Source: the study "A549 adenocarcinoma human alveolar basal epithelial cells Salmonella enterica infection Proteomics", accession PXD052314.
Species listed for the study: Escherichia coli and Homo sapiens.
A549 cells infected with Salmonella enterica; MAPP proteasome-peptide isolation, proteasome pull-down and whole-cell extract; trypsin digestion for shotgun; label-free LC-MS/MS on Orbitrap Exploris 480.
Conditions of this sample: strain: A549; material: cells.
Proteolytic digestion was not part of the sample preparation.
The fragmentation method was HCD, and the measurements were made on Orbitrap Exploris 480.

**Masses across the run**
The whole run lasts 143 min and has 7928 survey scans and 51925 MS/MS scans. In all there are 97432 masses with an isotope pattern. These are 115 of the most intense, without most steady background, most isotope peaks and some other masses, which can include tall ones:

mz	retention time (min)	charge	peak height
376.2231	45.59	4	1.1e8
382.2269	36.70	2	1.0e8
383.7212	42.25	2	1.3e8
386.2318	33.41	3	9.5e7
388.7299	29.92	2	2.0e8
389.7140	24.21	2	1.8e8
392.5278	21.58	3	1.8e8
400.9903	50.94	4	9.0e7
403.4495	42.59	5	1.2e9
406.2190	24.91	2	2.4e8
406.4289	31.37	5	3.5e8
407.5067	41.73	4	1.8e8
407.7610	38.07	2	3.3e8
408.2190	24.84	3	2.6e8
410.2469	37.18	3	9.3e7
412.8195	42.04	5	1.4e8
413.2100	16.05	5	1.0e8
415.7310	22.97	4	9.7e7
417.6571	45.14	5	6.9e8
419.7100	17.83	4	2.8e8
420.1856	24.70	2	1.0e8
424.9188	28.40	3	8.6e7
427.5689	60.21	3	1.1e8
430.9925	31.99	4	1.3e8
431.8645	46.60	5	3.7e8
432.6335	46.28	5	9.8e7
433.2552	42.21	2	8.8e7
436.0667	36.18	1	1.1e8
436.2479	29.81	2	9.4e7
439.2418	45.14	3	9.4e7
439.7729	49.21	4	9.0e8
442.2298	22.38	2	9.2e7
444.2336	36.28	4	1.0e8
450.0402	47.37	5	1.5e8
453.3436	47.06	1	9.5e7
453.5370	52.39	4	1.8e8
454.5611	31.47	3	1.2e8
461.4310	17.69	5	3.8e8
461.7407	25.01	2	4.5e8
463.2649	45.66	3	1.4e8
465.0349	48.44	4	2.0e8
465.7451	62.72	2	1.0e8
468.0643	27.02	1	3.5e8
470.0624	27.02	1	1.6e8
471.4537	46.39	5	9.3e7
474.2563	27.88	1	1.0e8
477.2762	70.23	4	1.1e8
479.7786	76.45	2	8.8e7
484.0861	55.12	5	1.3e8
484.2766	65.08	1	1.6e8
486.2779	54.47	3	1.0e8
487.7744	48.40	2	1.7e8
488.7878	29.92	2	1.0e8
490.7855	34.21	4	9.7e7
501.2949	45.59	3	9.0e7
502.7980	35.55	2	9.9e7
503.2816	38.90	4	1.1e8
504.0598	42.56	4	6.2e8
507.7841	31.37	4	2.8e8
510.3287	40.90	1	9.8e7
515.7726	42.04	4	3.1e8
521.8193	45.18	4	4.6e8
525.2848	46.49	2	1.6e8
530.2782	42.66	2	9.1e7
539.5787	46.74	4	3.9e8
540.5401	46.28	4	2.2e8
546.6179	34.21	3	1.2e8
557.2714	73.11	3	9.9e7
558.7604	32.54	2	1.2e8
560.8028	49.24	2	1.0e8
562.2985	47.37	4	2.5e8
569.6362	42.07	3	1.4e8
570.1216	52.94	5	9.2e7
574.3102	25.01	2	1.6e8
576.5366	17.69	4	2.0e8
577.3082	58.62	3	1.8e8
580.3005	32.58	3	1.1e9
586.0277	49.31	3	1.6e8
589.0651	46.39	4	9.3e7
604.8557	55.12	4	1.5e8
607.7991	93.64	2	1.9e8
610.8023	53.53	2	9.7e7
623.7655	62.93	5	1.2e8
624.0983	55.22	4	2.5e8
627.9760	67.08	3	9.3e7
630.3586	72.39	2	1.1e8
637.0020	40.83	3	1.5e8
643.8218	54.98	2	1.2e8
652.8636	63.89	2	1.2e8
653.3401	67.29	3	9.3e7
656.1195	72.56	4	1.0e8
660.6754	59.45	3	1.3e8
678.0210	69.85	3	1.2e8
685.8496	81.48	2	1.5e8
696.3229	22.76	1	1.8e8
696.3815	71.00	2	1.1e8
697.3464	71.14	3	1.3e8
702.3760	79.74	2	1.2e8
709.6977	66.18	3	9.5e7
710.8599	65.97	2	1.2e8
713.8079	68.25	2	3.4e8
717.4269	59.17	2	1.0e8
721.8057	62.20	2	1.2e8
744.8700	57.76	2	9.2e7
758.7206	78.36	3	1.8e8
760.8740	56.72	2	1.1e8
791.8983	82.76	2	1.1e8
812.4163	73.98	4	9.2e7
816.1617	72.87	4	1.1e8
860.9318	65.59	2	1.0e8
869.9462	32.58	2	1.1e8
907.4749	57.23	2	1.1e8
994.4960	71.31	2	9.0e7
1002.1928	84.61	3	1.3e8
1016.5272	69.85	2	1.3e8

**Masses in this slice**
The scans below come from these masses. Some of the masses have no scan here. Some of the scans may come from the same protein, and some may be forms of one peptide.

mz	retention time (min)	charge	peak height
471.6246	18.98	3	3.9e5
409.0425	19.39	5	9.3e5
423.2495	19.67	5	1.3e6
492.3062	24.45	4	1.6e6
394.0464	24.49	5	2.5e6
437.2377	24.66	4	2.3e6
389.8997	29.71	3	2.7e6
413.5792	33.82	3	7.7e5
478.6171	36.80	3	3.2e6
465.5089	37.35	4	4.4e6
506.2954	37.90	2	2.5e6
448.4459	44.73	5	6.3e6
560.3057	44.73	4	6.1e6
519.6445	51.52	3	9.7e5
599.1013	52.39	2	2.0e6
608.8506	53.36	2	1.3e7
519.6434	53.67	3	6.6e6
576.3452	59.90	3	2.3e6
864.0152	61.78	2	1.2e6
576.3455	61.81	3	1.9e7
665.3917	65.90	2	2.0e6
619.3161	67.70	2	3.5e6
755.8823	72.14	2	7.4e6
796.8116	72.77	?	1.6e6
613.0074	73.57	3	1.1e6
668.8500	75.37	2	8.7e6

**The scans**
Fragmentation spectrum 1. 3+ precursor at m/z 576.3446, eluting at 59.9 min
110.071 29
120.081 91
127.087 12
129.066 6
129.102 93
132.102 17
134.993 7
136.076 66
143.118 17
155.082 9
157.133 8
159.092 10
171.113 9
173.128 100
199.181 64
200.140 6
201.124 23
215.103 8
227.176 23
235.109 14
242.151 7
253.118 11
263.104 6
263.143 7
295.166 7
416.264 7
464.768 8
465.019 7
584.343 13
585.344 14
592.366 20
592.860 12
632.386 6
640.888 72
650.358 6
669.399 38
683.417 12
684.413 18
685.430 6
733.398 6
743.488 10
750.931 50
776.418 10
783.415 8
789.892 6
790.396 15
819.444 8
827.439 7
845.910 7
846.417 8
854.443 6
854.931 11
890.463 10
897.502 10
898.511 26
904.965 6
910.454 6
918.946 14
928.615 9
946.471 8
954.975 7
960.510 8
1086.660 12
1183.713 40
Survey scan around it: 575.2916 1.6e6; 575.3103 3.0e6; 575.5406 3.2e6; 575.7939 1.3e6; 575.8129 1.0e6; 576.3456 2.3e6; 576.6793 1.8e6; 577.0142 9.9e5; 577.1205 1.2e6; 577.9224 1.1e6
Fragment assignments: 640.888: y(13)^2, 136.076: immonium Y, 199.181: a(2), 750.931: y(15)^2, 1183.713: y(12), 669.399: y(14)^2, 227.176: b(2), 592.366: y(12)^2, 1086.660: y(11), 743.488: y(7), 171.113: y(2)-18, 416.264: y(4), 632.386: y(13)-17^2
Hits:
  LLYGPPGTGKTLLARAV, probability 45%
  LLYGPPGTGKTLIARAV, probability 45%
The sequence fits with Ile and with Leu.

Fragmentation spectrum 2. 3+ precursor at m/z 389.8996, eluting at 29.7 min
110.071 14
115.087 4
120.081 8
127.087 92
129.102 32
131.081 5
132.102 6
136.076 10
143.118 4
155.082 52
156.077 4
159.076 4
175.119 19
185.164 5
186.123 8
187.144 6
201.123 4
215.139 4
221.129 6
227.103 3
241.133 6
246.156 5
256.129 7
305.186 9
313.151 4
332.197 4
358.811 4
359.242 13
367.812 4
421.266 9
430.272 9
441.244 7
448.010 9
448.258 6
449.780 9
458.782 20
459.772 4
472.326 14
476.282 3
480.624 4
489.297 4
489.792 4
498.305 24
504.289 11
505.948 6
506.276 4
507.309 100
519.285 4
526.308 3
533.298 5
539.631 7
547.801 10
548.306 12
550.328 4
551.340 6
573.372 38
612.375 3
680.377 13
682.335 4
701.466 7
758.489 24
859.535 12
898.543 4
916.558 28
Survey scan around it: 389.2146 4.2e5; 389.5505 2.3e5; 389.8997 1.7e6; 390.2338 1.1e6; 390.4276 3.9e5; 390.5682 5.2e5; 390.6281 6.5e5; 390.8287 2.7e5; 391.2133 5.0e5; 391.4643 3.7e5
Fragment assignments: 507.309: y(10)^2, 127.087: a(2), 155.082: b(2), 573.372: y(5), 916.558: y(9), 498.305: y(10)-18^2, 758.489: y(7), 458.782: y(9)^2, 175.119: y(1), 472.326: y(4), 359.242: y(3), 859.535: y(8), 430.272: y(8)^2, 449.780: y(9)-18^2, 421.266: y(8)-18^2, 186.123: GK internal, 256.129: PGT internal, 701.466: y(6), 441.244: PGTGK internal, 187.144: TL-28 internal, 246.156: y(2), 131.081: GT-28 internal, 159.076: GT internal, 313.151: PGTG internal, 898.543: y(9)-18, 215.139: TL internal
Hits:
  GPPGTGKTLLAR, probability 50%
  GPPGTGKTLIAR, probability 50%
The sequence fits with Ile and with Leu.

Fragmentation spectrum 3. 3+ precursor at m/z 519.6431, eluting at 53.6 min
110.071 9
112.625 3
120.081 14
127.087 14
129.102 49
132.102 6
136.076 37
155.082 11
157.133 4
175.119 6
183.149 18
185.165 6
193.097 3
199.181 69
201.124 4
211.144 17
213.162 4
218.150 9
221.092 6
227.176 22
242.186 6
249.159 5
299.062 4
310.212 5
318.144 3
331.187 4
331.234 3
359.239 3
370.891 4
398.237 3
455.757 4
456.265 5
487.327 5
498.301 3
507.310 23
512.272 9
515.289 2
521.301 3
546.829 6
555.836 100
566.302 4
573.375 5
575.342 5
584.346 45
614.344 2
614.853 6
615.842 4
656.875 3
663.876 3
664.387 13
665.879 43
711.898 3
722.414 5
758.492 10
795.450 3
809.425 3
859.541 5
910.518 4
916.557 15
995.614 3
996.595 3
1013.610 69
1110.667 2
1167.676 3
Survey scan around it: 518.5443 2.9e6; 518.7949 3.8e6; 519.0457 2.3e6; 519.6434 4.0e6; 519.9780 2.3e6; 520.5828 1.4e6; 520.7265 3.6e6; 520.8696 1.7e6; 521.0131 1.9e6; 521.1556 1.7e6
Fragment assignments: 555.836: y(11)^2, 1013.610: y(10), 199.181: a(2), 584.346: y(12)^2, 665.879: y(13)^2, 136.076: immonium Y, 507.310: y(10)^2, 227.176: b(2), 916.557: y(9), 127.087: GP-28 internal, 155.082: GP internal, 758.492: y(7), 175.119: y(1), 546.829: y(11)-18^2, 221.092: YG internal, 859.541: y(8), 573.375: y(5), 575.342: y(12)-18^2, 722.414: y(14)^2, 656.875: y(13)-18^2, 318.144: YGP internal, 498.301: y(10)-18^2, 359.239: y(3), 193.097: YG-28 internal, 1167.676: y(12), 1110.667: y(11)
Hits:
  LLYGPPGTGKTLLAR, probability 50%
  LLYGPPGTGKTLIAR, probability 50%
The sequence fits with Ile and with Leu.
Looks chimeric with: PLVSDPKRTIAQDYGVLKA (4+), giving 211.144: b(2), 218.150: y(2), 310.212: b(3), 331.234: y(3), 487.327: y(5), 512.272: b(5)

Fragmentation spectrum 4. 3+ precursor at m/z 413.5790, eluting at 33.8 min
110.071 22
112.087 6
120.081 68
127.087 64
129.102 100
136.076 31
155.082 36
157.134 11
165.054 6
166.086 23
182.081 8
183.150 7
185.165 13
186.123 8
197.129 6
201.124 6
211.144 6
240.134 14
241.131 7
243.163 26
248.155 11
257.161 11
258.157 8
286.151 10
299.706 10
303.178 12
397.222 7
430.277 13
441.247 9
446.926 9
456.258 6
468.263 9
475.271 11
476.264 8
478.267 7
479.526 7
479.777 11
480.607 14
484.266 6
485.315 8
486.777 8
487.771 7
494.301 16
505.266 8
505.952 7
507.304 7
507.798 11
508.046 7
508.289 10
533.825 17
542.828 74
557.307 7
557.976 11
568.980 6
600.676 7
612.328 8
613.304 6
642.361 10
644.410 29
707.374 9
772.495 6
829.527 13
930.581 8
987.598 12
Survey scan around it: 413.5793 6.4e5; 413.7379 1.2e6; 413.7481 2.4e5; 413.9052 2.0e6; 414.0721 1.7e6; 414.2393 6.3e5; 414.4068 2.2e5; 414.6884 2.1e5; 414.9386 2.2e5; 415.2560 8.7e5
Fragment assignments: 542.828: y(11)^2, 127.087: a(2), 155.082: b(2), 644.410: y(6), 533.825: y(11)-18^2, 494.301: y(10)^2, 430.277: y(4), 829.527: y(8), 987.598: y(10), 441.247: PGTGK internal, 930.581: y(9), 112.087: immonium R-17
Hits:
  GPPGTGKTLLARA, probability 50%
  GPPGTGKTLIARA, probability 50%
The sequence fits with Ile and with Leu.

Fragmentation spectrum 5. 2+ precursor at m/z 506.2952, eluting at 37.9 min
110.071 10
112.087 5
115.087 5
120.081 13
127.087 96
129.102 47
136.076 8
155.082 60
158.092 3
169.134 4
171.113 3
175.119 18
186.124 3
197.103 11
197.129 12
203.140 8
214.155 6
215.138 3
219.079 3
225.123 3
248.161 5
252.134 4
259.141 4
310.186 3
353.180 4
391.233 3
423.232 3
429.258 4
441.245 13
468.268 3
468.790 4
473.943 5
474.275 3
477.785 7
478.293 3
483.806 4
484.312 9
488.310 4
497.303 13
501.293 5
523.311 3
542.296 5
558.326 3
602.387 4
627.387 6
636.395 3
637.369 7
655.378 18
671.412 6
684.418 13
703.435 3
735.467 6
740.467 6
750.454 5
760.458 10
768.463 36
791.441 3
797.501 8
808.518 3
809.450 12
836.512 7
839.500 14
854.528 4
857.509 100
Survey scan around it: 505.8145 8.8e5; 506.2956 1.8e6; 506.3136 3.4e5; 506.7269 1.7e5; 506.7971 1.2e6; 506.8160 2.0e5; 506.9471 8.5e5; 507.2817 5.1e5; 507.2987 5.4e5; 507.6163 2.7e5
Fragment assignments: 857.509: y(9), 127.087: a(2), 155.082: b(2), 839.500: y(9)-18, 441.245: PGTGK internal, 809.450: b(9), 197.129: TL-18 internal, 760.458: y(8), 203.140: y(2), 477.785: y(10)^2, 542.296: PGTGKT internal, 429.258: y(9)^2, 353.180: PPGT internal, 252.134: b(3), 602.387: y(6), 186.124: GK internal, 791.441: b(9)-18, 703.435: y(7), 215.138: TL internal
Hits:
  GPPGTGKTLLA, probability 50%
  GPPGTGKTLIA, probability 50%
The sequence fits with Ile and with Leu.

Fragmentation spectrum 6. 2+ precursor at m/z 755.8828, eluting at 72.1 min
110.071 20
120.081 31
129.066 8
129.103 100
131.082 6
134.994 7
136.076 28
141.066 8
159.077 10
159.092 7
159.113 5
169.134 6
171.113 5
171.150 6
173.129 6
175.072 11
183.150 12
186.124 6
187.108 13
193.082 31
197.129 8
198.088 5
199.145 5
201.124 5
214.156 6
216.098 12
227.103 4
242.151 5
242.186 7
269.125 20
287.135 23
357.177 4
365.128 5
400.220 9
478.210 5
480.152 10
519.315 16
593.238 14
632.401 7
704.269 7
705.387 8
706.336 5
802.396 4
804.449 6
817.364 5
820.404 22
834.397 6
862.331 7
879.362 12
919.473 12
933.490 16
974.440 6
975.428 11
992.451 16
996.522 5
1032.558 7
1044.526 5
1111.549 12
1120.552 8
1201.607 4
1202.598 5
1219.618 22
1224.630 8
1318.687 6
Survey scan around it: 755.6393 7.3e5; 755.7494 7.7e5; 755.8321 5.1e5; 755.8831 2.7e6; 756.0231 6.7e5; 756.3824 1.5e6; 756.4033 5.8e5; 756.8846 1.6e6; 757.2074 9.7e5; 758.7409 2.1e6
Fragment assignments: 193.082: y(2), 120.081: immonium F, 287.135: b(3), 1219.618: b(11), 269.125: b(3)-18, 992.451: b(9), 519.315: y(5), 187.108: VS internal, 216.098: SQ internal, 879.362: b(8), 1111.549: y(10), 975.428: b(9)-17, 175.072: y(2)-18, 480.152: DCNF internal, 159.077: b(2), 400.220: b(4), 1120.552: b(10), 1224.630: y(11), 141.066: b(2)-18, 242.186: LK internal, 632.401: y(6), 131.082: a(2), 171.150: VV-28 internal, 1318.687: b(12), 974.440: b(9)-18, 214.156: QL-28 internal, 242.151: QL internal, 159.113: VS-28 internal, 996.522: y(9), 1202.598: b(11)-17, 365.128: CNF internal, 199.145: VV internal, 478.210: CNFL internal, 198.088: SQ-18 internal, 1201.607: b(11)-18, 357.177: QLD internal
Hits:
  ASQLDCNFLKVVSS, probability 99%

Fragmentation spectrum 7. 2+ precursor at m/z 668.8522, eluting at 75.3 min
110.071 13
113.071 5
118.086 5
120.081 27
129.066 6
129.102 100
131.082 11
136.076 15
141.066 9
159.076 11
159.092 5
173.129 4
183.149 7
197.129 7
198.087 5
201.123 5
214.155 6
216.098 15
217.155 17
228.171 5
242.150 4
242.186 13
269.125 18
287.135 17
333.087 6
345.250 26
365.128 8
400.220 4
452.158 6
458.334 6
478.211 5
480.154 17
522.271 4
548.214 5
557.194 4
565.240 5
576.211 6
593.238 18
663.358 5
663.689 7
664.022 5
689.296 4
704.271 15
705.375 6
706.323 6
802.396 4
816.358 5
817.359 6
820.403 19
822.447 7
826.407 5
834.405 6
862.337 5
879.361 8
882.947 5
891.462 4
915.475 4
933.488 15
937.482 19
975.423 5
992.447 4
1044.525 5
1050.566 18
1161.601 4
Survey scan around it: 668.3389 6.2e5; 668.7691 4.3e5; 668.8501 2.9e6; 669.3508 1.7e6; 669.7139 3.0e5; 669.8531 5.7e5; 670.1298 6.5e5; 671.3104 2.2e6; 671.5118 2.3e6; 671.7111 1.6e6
Relative to scan 6, this peptide measures about 174.06 Da lighter. Shared peaks include that scan's b(2), b(3), b(4), b(8) and b(9). Shifted by that mass: that scan's y(5) to 345.250 (y(3) here), y(6) to 458.334 (y(4) here), y(9) to 822.447 (y(7) here), y(10) to 937.482 (y(8) here), y(11) to 1050.566 (y(9) here).
Fragment assignments: 120.081: immonium F, 345.250: y(3), 937.482: y(8), 269.125: b(3)-18, 1050.566: y(9), 480.154: DCNF internal, 217.155: y(2), 287.135: b(3), 159.076: b(2), 131.082: a(2), 141.066: b(2)-18, 879.361: b(8), 365.128: CNF internal, 822.447: y(7), 333.087: DCN internal, 458.334: y(4), 118.086: y(1), 975.423: b(9)-17, 862.337: b(8)-17, 478.211: CNFL internal, 1161.601: y(10)-17, 992.447: b(9), 400.220: b(4)
Hits:
  ASQLDCNFLKVV, probability 99%

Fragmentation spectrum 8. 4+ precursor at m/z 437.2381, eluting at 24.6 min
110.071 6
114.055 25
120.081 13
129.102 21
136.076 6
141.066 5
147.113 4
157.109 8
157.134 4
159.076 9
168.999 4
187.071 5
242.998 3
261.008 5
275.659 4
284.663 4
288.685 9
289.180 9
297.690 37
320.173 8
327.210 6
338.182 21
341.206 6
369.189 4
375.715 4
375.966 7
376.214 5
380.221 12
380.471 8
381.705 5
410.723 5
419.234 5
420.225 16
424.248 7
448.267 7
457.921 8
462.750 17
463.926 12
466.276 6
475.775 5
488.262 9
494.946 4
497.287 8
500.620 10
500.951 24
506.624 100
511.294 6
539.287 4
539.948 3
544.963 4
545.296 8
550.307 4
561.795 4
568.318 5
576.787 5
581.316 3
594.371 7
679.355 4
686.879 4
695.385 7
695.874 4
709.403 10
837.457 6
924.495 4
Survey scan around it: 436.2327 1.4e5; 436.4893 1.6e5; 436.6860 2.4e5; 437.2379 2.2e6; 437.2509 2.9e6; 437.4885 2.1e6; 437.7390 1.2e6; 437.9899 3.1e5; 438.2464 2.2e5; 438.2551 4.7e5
Fragment assignments: 506.624: y(12)^3, 297.690: y(4)^2, 114.055: b(1), 129.102: y(1)-18, 380.221: y(12)^4, 709.403: y(5), 289.180: y(4)-17^2, 380.471: y(12)^4 13C, 497.287: PRDK internal, 545.296: y(13)^3 13C, 448.267: YRK internal, 594.371: y(4), 136.076: immonium Y, 511.294: y(8)^2, 837.457: y(6), 568.318: PRDKA internal, 475.775: y(7)^2, 576.787: b(10)^2, 419.234: y(6)^2, 410.723: y(6)-17^2, 544.963: y(13)^3, 369.189: DPR internal, 147.113: y(1)
Hits:
  [Acetyl]-ADPRDKALQDYRKK, probability 99%

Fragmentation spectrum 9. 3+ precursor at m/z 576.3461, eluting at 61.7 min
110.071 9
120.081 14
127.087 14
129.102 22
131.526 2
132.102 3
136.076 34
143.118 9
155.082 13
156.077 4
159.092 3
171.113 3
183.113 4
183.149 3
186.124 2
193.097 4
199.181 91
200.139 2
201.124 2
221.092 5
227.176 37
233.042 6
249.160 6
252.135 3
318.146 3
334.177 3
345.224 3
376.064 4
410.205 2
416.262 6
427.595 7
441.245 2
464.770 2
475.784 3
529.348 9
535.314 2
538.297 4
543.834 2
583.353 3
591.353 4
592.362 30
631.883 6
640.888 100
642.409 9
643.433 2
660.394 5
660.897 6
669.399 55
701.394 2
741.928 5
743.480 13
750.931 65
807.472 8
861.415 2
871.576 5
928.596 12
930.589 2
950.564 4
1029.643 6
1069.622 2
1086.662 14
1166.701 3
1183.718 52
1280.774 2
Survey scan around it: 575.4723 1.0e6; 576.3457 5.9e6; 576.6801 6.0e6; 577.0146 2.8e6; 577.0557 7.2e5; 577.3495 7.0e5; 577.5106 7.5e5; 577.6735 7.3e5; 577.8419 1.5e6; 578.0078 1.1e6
Fragment assignments: 640.888: y(13)^2, 199.181: a(2), 750.931: y(15)^2, 669.399: y(14)^2, 1183.718: y(12), 227.176: b(2), 136.076: immonium Y, 592.362: y(12)^2, 127.087: GP-28 internal, 1086.662: y(11), 743.480: y(7), 155.082: GP internal, 928.596: y(9), 529.348: y(5), 807.472: y(16)^2, 416.262: y(4), 631.883: y(13)-18^2, 1029.643: y(10), 660.897: y(14)-18^2 13C, 660.394: y(14)-18^2, 741.928: y(15)-18^2, 221.092: YG internal, 871.576: y(8), 193.097: YG-28 internal, 538.297: PPGTGK internal, 345.224: y(3), 171.113: y(2)-18, 1166.701: y(12)-17, 318.146: YGP internal, 252.135: GPP internal, 583.353: y(12)-18^2, 334.177: LYG internal, 186.124: GK internal, 543.834: y(11)^2, 410.205: PPGTG internal, 441.245: PGTGK internal, 1280.774: y(13)
Hits:
  LLYGPPGTGKTLLARAV, probability 50%
  LLYGPPGTGKTLIARAV, probability 50%
The sequence fits with Ile and with Leu.

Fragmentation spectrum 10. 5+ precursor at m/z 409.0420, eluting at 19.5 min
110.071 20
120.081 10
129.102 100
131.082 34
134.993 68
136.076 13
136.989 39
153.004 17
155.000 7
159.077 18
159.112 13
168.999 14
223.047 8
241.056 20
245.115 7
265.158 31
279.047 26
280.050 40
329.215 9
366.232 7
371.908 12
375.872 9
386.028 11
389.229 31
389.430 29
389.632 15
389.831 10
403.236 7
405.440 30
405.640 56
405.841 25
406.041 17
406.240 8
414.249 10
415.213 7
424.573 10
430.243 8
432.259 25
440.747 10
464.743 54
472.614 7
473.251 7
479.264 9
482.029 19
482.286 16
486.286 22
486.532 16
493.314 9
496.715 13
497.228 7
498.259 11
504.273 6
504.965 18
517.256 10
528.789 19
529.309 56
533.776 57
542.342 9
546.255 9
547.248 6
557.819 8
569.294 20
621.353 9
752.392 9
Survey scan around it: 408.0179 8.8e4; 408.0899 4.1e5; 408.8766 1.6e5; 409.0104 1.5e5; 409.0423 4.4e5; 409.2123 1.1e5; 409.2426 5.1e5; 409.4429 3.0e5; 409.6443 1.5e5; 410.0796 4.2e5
Fragment assignments: 129.102: a(2), 405.640: prec-17^5, 529.309: y(5), 464.743: b(8)^2, 265.158: y(5)^2, 389.229: y(17)^5, 405.440: prec-18^5, 389.430: y(17)^5 13C, 405.841: prec-17^5 13C, 432.259: y(4), 528.789: b(9)^2, 504.965: b(13)^3, 406.041: prec-17^5 13C2, 389.632: y(17)^5 13C2, 371.908: y(10)^3, 414.249: y(4)-18, 389.831: y(17)^5 13C3, 424.573: b(11)^3, 329.215: y(9)^3, 493.314: y(9)^2, 406.240: prec-17^5 13C3
Hits:
  VGCRRQLDKSKLKPGTRV, probability 90%

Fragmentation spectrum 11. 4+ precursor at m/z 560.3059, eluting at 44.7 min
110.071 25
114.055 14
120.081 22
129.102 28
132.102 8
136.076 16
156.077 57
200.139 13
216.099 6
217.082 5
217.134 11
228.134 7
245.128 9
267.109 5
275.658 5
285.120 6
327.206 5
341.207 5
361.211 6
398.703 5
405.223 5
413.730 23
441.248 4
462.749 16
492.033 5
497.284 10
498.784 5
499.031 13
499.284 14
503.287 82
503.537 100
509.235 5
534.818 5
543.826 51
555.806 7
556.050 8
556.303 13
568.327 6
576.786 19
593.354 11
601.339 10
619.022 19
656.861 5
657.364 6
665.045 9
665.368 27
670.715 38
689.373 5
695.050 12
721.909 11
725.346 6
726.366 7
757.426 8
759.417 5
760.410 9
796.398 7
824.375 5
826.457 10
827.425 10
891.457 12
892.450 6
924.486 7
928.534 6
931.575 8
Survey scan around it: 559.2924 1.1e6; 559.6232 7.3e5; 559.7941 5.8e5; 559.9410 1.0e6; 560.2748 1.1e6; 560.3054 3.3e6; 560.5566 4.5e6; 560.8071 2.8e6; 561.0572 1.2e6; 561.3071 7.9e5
Relative to scan 8, the neutral mass is about 492.27 Da heavier. Recurring here: scan 8's b(1) and b(10)^2. Moved by the same mass, divided by the ion's charge: that scan's y(4)^2 to 543.826 (y(8)^2 here), y(6)^2 to 665.368 (y(10)^2 here), y(7)^2 to 721.909 (y(11)^2 here), y(8)^2 to 757.426 (y(12)^2 here), y(12)^3 to 670.715 (y(16)^3 here).
Fragment assignments: 503.537: y(16)^4 13C, 503.287: y(16)^4, 156.077: y(1), 543.826: y(8)^2, 670.715: y(16)^3, 665.368: y(10)^2, 110.071: immonium H, 576.786: b(10)^2, 136.076: immonium Y, 114.055: b(1), 556.303: prec-17^4 13C, 695.050: b(17)^3, 721.909: y(11)^2, 497.284: PRDK internal, 601.339: y(9)^2, 757.426: y(12)^2, 556.050: prec-17^4, 555.806: prec-18^4, 796.398: b(7), 657.364: y(10)-17^2 13C, 892.450: b(8)-17, 285.120: y(2), 398.703: b(7)^2, 534.818: y(8)-18^2, 656.861: y(10)-17^2, 267.109: y(2)-18
Hits:
  [Acetyl]-ADPRDKALQDYRKKLLEH, probability 99%

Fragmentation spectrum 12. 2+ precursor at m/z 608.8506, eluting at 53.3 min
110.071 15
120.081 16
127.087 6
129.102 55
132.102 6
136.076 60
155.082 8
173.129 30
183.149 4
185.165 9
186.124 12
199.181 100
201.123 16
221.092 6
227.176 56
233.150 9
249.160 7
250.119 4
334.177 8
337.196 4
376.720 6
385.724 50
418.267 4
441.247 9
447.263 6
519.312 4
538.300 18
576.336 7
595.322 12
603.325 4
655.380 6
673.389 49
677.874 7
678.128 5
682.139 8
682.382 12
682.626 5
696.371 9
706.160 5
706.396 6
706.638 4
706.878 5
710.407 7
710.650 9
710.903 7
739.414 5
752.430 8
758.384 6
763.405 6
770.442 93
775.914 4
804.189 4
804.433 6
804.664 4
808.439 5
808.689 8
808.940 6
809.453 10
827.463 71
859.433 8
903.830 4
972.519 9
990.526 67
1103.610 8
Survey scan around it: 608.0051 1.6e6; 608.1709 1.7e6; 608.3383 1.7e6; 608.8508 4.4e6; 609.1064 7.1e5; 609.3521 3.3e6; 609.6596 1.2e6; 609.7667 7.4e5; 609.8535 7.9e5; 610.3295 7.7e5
Fragment assignments: 199.181: a(2), 770.442: y(8), 827.463: y(9), 990.526: y(10), 136.076: immonium Y, 227.176: b(2), 385.724: y(8)^2, 673.389: y(7), 538.300: PPGTGK internal, 186.124: GK internal, 809.453: y(9)-18, 972.519: y(10)-18, 441.247: PGTGK internal, 233.150: y(2), 1103.610: y(11), 155.082: GP internal, 752.430: y(8)-18, 334.177: LYG internal, 576.336: y(6), 447.263: b(4), 376.720: y(8)-18^2, 127.087: GP-28 internal, 132.102: y(1), 221.092: YG internal, 655.380: y(7)-18, 337.196: y(7)^2, 418.267: y(4), 519.312: y(5)
Hits:
  LLYGPPGTGKTL, probability 85%
  ILYGPPGTGKTL, probability 15%
The sequence fits with Ile and with Leu.

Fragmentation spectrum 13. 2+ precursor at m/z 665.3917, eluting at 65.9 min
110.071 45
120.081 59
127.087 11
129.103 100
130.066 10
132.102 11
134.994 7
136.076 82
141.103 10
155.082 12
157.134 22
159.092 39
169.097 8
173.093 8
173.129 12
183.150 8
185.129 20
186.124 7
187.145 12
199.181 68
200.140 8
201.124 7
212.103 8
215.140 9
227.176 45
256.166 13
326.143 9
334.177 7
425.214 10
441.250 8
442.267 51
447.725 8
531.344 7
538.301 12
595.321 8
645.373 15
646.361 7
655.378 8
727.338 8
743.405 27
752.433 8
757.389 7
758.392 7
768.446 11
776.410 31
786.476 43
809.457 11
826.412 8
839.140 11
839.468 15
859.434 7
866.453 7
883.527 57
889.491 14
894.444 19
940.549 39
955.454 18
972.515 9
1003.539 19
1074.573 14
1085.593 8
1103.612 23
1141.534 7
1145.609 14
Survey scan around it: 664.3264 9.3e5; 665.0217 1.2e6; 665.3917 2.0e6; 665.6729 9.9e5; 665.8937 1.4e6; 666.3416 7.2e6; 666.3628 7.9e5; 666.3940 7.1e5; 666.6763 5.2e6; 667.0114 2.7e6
Fragment assignments: 136.076: immonium Y, 199.181: a(2), 883.527: y(9), 442.267: y(9)^2, 227.176: b(2), 786.476: y(8), 940.549: y(10), 1103.612: y(11), 538.301: PPGTGK internal, 132.102: y(1), 1085.593: b(11), 334.177: LYG internal
Hits:
  LLYGPPGTGKTLL, probability 45%
  LLYGPPGTGKTLI, probability 45%
  ILYGPPGTGKTLL, probability 5%
The sequence fits with Ile and with Leu.
Looks chimeric with: KNSSYFVEWIPNNVKTA (3+), giving 727.338: b(6), 743.405: y(7), 826.412: b(7), 955.454: b(8), 1141.534: b(9)

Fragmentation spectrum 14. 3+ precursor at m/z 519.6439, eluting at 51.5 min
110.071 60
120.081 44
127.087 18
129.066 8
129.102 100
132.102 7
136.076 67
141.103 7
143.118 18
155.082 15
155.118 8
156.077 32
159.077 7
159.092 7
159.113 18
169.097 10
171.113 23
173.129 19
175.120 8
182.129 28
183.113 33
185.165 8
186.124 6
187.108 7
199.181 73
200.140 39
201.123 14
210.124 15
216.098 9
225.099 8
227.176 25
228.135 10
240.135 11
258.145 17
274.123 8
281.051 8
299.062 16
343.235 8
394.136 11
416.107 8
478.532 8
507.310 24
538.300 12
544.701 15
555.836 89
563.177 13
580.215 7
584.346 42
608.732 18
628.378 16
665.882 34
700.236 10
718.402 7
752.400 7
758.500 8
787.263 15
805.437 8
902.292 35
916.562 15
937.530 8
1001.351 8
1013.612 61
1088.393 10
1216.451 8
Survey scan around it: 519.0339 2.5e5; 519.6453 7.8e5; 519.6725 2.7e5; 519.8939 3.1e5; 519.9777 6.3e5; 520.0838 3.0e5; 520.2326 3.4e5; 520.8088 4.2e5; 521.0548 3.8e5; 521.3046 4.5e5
Fragment assignments: 555.836: y(11)^2, 199.181: a(2), 136.076: immonium Y, 1013.612: y(10), 584.346: y(12)^2, 665.882: y(13)^2, 227.176: b(2), 507.310: y(10)^2, 916.562: y(9), 538.300: PPGTGK internal, 216.098: GTG internal, 175.120: y(1), 343.235: KTL internal
Hits:
  LLYGPPGTGKTLLAR, probability 50%
  LLYGPPGTGKTLIAR, probability 50%
The sequence fits with Ile and with Leu.

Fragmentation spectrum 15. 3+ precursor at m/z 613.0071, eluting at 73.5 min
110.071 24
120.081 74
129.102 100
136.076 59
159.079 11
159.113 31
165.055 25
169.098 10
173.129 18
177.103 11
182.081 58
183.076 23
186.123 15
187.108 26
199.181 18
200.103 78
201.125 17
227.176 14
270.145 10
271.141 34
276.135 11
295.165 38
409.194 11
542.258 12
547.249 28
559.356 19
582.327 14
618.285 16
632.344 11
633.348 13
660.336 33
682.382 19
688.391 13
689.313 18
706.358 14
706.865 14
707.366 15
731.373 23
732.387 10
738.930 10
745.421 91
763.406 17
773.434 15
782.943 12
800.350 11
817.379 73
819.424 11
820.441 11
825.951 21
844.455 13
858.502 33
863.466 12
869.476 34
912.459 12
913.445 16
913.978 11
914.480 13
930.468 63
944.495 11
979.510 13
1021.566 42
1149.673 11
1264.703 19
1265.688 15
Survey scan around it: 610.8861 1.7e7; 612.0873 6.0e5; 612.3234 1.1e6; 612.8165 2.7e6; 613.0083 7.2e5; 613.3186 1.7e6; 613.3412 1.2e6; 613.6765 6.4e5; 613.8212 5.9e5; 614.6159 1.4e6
Fragment assignments: 745.421: y(7), 136.076: immonium Y, 1021.566: y(9), 869.476: y(16)^2, 858.502: y(8), 159.113: a(2), 187.108: b(2), 825.951: y(15)^2, 559.356: y(5), 1264.703: y(11), 682.382: y(12)^2, 773.434: y(14)-18^2, 227.176: y(2)-18, 844.455: b(16)-18^2, 688.391: y(6), 979.510: b(9), 1149.673: y(10), 169.098: b(2)-18, 738.930: y(13)^2
Hits:
  VSSSIVDKYIGESARLI, probability 99%

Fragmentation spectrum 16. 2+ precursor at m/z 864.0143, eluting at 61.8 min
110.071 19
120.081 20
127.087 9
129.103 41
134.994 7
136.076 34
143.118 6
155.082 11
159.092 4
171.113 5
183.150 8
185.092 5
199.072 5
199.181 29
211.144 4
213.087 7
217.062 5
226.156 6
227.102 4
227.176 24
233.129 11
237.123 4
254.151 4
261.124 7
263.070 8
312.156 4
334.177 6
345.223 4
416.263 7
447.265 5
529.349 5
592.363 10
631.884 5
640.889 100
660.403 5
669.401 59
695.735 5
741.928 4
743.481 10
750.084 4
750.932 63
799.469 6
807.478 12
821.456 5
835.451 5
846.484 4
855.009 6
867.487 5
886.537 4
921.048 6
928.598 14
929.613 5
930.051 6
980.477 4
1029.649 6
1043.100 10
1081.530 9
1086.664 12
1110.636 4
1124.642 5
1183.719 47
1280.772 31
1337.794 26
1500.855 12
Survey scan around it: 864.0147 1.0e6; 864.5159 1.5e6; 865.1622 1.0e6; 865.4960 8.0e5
Fragment assignments: 640.889: y(13)^2, 750.932: y(15)^2, 669.401: y(14)^2, 1183.719: y(12), 136.076: immonium Y, 1280.772: y(13), 199.181: a(2), 1337.794: y(14), 227.176: b(2), 928.598: y(9), 807.478: y(16)^2, 1500.855: y(15), 1086.664: y(11), 155.082: GP internal, 592.363: y(12)^2, 743.481: y(7), 127.087: GP-28 internal, 416.263: y(4), 855.009: prec-18^2, 334.177: LYG internal, 1029.649: y(10), 171.113: y(2)-18, 631.884: y(13)-18^2, 447.265: b(4), 529.349: y(5), 345.223: y(3), 741.928: y(15)-18^2
Hits:
  LLYGPPGTGKTLLARAV, probability 50%
  LLYGPPGTGKTLIARAV, probability 50%
The sequence fits with Ile and with Leu.

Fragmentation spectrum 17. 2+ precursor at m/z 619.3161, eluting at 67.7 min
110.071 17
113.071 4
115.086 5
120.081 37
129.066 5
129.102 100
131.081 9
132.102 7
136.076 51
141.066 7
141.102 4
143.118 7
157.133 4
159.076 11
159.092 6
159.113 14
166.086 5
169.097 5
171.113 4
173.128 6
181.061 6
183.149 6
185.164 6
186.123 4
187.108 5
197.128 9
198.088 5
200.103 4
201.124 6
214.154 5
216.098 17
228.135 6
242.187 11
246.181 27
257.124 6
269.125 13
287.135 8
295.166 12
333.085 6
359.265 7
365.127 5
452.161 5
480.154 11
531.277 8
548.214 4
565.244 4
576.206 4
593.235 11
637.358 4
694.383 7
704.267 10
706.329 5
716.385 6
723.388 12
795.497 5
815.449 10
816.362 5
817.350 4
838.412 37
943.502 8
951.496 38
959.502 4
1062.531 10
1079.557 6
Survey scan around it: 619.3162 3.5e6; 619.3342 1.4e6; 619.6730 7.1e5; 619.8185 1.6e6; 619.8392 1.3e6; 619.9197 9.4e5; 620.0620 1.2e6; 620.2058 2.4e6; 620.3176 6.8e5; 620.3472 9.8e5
Compared with scan 7, the neutral mass is about 99.07 Da lighter. The peaks in common include scan 7's b(2) and b(3). Moved by the same mass: that scan's y(3) to 246.181 (y(2) here), y(4) to 359.265 (y(3) here), y(7) to 723.388 (y(6) here), y(8) to 838.412 (y(7) here), y(9) to 951.496 (y(8) here).
Fragment assignments: 951.496: y(8), 120.081: immonium F, 838.412: y(7), 246.181: y(2), 269.125: b(3)-18, 723.388: y(6), 480.154: DCNF internal, 159.076: b(2), 1062.531: y(9)-17, 131.081: a(2), 531.277: y(9)-18^2, 287.135: b(3), 141.066: b(2)-18, 359.265: y(3), 333.085: DCN internal, 1079.557: y(9), 365.127: CNF internal
Hits:
  ASQLDCNFLKV, probability 99%

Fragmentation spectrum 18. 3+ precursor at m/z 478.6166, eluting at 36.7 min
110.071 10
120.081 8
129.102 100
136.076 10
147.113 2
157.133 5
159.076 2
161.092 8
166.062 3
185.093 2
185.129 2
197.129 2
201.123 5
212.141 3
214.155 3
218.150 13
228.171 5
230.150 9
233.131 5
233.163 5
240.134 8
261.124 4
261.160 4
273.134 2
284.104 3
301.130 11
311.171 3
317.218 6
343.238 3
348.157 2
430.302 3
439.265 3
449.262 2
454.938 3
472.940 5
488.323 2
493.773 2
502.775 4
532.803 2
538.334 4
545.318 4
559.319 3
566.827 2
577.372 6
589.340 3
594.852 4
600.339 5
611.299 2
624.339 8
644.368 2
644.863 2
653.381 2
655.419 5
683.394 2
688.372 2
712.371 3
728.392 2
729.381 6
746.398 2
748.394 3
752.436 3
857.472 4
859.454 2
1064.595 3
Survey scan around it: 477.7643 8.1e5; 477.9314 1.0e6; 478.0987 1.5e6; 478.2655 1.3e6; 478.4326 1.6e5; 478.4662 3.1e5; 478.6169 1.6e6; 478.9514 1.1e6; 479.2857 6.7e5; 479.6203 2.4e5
Fragment assignments: 218.150: y(2), 120.081: b(2)-18^2, 240.134: b(2)-17, 577.372: y(5), 729.381: b(6), 317.218: y(3), 472.940: prec-17^3, 201.123: y(2)-17, 600.339: b(5), 502.775: b(8)^2, 857.472: b(7), 559.319: b(9)^2, 1064.595: y(9), 589.340: y(10)^2, 430.302: y(4), 644.863: y(11)-17^2, 644.368: y(11)-18^2, 653.381: y(11)^2, 493.773: b(8)-18^2, 532.803: y(9)^2, 488.323: KFIV internal
Hits:
  KQLTEEKFIVKA, probability 99%

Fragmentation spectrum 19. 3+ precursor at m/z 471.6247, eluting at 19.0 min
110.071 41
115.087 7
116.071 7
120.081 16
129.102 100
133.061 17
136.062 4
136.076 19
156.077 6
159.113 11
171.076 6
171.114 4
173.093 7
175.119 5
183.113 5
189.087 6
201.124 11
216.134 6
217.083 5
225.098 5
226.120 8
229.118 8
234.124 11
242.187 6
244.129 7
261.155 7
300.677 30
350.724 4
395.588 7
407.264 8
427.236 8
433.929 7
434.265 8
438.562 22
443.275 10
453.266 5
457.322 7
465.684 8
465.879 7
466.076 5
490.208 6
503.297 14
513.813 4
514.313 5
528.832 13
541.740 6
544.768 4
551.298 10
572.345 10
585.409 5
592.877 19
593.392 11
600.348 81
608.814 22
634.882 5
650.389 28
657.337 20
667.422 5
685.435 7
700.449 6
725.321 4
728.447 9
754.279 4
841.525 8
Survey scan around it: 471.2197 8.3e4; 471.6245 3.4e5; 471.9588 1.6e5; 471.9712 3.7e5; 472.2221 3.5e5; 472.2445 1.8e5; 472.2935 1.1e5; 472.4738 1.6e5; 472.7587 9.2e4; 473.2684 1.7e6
Fragment assignments: 600.348: y(6), 300.677: y(6)^2, 650.389: y(12)^2, 592.877: y(11)^2, 503.297: y(5), 528.832: y(10)^2, 201.124: a(2), 572.345: b(5), 728.447: y(7), 229.118: b(2), 407.264: b(7)^2, 434.265: y(12)^3 13C, 841.525: y(8), 433.929: y(12)^3, 685.435: b(6), 395.588: y(11)^3, 667.422: b(6)-18, 171.114: y(2)-18
Hits:
  LDKSKLKPGTRVA, probability 99%

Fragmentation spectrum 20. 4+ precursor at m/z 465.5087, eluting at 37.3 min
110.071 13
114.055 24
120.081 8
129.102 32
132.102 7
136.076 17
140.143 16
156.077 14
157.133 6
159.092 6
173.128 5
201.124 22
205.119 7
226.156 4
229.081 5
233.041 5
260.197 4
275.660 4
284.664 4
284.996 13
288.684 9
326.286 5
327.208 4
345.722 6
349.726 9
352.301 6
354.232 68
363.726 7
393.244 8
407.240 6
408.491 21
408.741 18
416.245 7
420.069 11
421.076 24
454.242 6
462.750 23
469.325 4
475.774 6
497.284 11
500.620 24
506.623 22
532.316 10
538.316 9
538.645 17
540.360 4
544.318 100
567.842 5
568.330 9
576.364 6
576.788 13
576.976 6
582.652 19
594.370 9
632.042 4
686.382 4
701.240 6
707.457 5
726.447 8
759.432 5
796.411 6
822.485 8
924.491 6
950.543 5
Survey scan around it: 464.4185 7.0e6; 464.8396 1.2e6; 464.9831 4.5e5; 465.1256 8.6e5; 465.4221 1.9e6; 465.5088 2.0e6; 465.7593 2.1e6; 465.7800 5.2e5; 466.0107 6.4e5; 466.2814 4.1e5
Relative to scan 8, this peptide measures about 113.08 Da heavier. Shared peaks include that scan's b(1) and b(10)^2. Shifted by that mass, divided by the ion's charge: scan 8's y(1) to 260.197 (y(2) here), y(4) to 707.457 (y(5) here), y(4)^2 to 354.232 (y(5)^2 here), y(5) to 822.485 (y(6) here), y(6) to 950.543 (y(7) here).
Fragment assignments: 544.318: y(13)^3, 354.232: y(5)^2, 114.055: b(1), 408.491: y(13)^4, 408.741: y(13)^4 13C, 136.076: immonium Y, 576.788: b(10)^2, 497.284: PRDK internal, 532.316: y(8)^2, 822.485: y(6), 132.102: y(1), 576.364: YRKK internal, 475.774: y(7)^2, 345.722: y(5)-17^2, 229.081: b(2), 950.543: y(7), 707.457: y(5), 260.197: y(2)
Hits:
  [Acetyl]-ADPRDKALQDYRKKL, probability 99%

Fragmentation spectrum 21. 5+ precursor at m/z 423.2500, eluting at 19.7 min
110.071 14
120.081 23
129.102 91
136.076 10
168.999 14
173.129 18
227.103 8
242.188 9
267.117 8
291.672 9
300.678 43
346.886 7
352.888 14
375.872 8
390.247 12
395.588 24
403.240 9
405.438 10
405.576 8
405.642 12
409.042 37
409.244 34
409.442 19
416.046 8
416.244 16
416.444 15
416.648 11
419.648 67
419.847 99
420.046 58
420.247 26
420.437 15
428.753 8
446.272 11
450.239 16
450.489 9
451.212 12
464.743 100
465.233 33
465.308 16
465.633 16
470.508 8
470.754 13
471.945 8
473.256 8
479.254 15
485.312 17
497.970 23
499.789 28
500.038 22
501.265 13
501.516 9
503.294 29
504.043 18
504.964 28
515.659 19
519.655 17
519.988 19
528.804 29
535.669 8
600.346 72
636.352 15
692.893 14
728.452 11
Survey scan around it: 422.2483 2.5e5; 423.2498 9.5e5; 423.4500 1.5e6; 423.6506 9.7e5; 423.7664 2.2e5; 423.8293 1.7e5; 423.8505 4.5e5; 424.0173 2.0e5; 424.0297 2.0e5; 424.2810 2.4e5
Against scan 10, this peptide measures about 71.04 Da heavier. Recurring here: scan 10's b(8)^2 and b(13)^3. Shifted by that mass, divided by the ion's charge: that scan's y(4) to 503.294 (y(5) here), y(5) to 600.346 (y(6) here), y(5)^2 to 300.678 (y(6)^2 here), y(9)^3 to 352.888 (y(10)^3 here), y(10)^3 to 395.588 (y(11)^3 here).
Fragment assignments: 464.743: b(8)^2, 419.847: prec-17^5, 129.102: a(2), 600.346: y(6), 419.648: prec-18^5, 420.046: prec-17^5 13C, 300.678: y(6)^2, 503.294: y(5), 504.964: b(13)^3, 420.247: prec-17^5 13C2, 395.588: y(11)^3, 485.312: y(9)^2, 636.352: b(11)^2, 692.893: b(12)^2, 352.888: y(10)^3, 446.272: y(4), 291.672: y(6)-18^2, 242.188: KL internal
Hits:
  VGCRRQLDKSKLKPGTRVA, probability 90%

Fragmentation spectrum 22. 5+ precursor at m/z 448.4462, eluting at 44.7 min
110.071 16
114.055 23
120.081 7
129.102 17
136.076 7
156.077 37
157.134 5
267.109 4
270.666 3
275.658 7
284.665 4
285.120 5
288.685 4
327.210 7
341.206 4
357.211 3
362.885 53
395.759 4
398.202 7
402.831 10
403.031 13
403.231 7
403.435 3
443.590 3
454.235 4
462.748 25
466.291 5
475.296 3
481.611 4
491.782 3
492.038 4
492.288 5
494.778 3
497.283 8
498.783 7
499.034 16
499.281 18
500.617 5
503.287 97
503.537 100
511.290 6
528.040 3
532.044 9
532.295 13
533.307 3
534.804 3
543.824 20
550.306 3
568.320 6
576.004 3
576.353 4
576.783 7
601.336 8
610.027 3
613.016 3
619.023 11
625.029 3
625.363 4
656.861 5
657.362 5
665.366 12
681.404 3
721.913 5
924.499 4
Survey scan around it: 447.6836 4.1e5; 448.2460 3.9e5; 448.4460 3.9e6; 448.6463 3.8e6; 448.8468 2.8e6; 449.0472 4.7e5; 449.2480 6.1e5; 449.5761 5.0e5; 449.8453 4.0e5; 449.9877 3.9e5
Same neutral mass as scan 11, in a different charge state and at about the same time. The peaks in common include scan 11's b(1), b(10)^2, y(1), y(2), y(8)^2, y(9)^2, y(10)^2 and y(11)^2.
Fragment assignments: 362.885: y(8)^3, 156.077: y(1), 114.055: b(1), 543.824: y(8)^2, 110.071: immonium H, 403.031: y(16)^5 13C, 665.366: y(10)^2, 402.831: y(16)^5, 601.336: y(9)^2, 497.283: PRDK internal, 403.231: y(16)^5 13C2, 576.783: b(10)^2, 398.202: y(3), 136.076: immonium Y, 568.320: PRDKA internal, 511.290: y(4), 657.362: y(10)-17^2 13C, 721.913: y(11)^2, 285.120: y(2), 656.861: y(10)-17^2, 481.611: y(11)^3, 267.109: y(2)-18, 403.435: y(16)^5 13C3, 681.404: PRDKAL internal
Hits:
  [Acetyl]-ADPRDKALQDYRKKLLEH, probability 99%

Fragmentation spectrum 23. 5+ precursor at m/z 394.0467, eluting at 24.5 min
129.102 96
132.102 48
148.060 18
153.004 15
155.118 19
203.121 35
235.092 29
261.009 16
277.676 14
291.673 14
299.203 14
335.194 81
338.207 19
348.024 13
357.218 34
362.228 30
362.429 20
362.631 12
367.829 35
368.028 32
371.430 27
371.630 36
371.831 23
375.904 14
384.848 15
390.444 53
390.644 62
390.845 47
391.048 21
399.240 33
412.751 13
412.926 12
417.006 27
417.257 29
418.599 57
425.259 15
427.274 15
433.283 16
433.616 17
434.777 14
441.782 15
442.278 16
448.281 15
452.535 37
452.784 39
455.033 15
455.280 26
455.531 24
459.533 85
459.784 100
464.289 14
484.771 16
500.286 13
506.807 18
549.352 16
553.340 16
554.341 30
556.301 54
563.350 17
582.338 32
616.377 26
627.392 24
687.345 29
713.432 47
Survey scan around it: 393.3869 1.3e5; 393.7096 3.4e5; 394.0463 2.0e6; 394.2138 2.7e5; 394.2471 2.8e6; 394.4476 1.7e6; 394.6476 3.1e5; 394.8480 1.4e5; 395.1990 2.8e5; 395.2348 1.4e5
Fragment assignments: 335.194: b(5)^2, 390.644: prec-17^5, 418.599: b(10)^3, 390.444: prec-18^5, 132.102: y(1), 390.845: prec-17^5 13C, 713.432: y(7), 357.218: y(7)^2, 399.240: b(6)^2, 582.338: PGTRVA internal, 554.341: b(4), 616.377: y(6), 627.392: b(10)^2, 391.048: prec-17^5 13C2, 338.207: b(8)^3, 506.807: b(8)^2, 433.616: y(12)^3 13C, 563.350: b(9)^2, 433.283: y(12)^3, 375.904: b(9)^3, 277.676: b(4)^2, 412.751: y(8)-17^2
Hits:
  RRQLDKSKLKPGTRVAL, probability 99%

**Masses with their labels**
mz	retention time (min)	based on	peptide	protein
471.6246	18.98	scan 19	LDKSKLKPGTRVA	PSMC6
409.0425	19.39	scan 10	VGCRRQLDKSKLKPGTRV	PSMC6
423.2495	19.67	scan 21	VGCRRQLDKSKLKPGTRVA	PSMC6
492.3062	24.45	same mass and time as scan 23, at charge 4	RRQLDKSKLKPGTRVAL	PSMC6
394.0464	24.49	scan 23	RRQLDKSKLKPGTRVAL	PSMC6
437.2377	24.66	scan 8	[Acetyl]-ADPRDKALQDYRKK	PSMC6
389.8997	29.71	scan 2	GPPGTGKTLLAR (I or L uncertain)	PSMC6 (or a close relative)
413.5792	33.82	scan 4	GPPGTGKTLLARA (I or L uncertain)	PSMC6 (or a close relative)
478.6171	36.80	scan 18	KQLTEEKFIVKA	PSMC6
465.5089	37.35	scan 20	[Acetyl]-ADPRDKALQDYRKKL	PSMC6
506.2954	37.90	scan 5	GPPGTGKTLLA (I or L uncertain)	PSMC6 (or a close relative)
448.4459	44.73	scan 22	[Acetyl]-ADPRDKALQDYRKKLLEH	PSMC6
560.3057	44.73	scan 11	[Acetyl]-ADPRDKALQDYRKKLLEH	PSMC6
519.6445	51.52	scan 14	LLYGPPGTGKTLLAR (I or L uncertain)	PSMC6 (or a close relative)
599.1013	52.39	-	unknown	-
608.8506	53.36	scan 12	LLYGPPGTGKTL	PSMC6 (or a close relative)
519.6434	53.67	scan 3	LLYGPPGTGKTLLAR (I or L uncertain)	PSMC6 (or a close relative)
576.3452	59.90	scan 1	LLYGPPGTGKTLLARAV (I or L uncertain)	PSMC6 (or a close relative)
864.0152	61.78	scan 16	LLYGPPGTGKTLLARAV (I or L uncertain)	PSMC6 (or a close relative)
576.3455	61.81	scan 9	LLYGPPGTGKTLLARAV (I or L uncertain)	PSMC6 (or a close relative)
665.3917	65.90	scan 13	LLYGPPGTGKTLL (I or L uncertain)	PSMC6 (or a close relative)
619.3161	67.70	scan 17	ASQLDCNFLKV	PSMC6
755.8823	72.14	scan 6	ASQLDCNFLKVVSS	PSMC6
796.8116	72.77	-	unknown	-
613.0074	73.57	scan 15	VSSSIVDKYIGESARLI	PSMC6
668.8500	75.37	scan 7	ASQLDCNFLKVV	PSMC6

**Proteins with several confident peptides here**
- Scans 1, 2, 3, 4, 5, 6, 7, 8, 9, 10, 11, 12, 13, 14, 15, 16, 17, 18, 19, 20, 21, 22 and 23: 19 peptides of 26S proteasome regulatory subunit 10B (PSMC6, P62333). These scans cover residues 2-19, 62-73, 81-100 and 171-215 of its 389 residues. 7 of the peptides could also come from a close relative.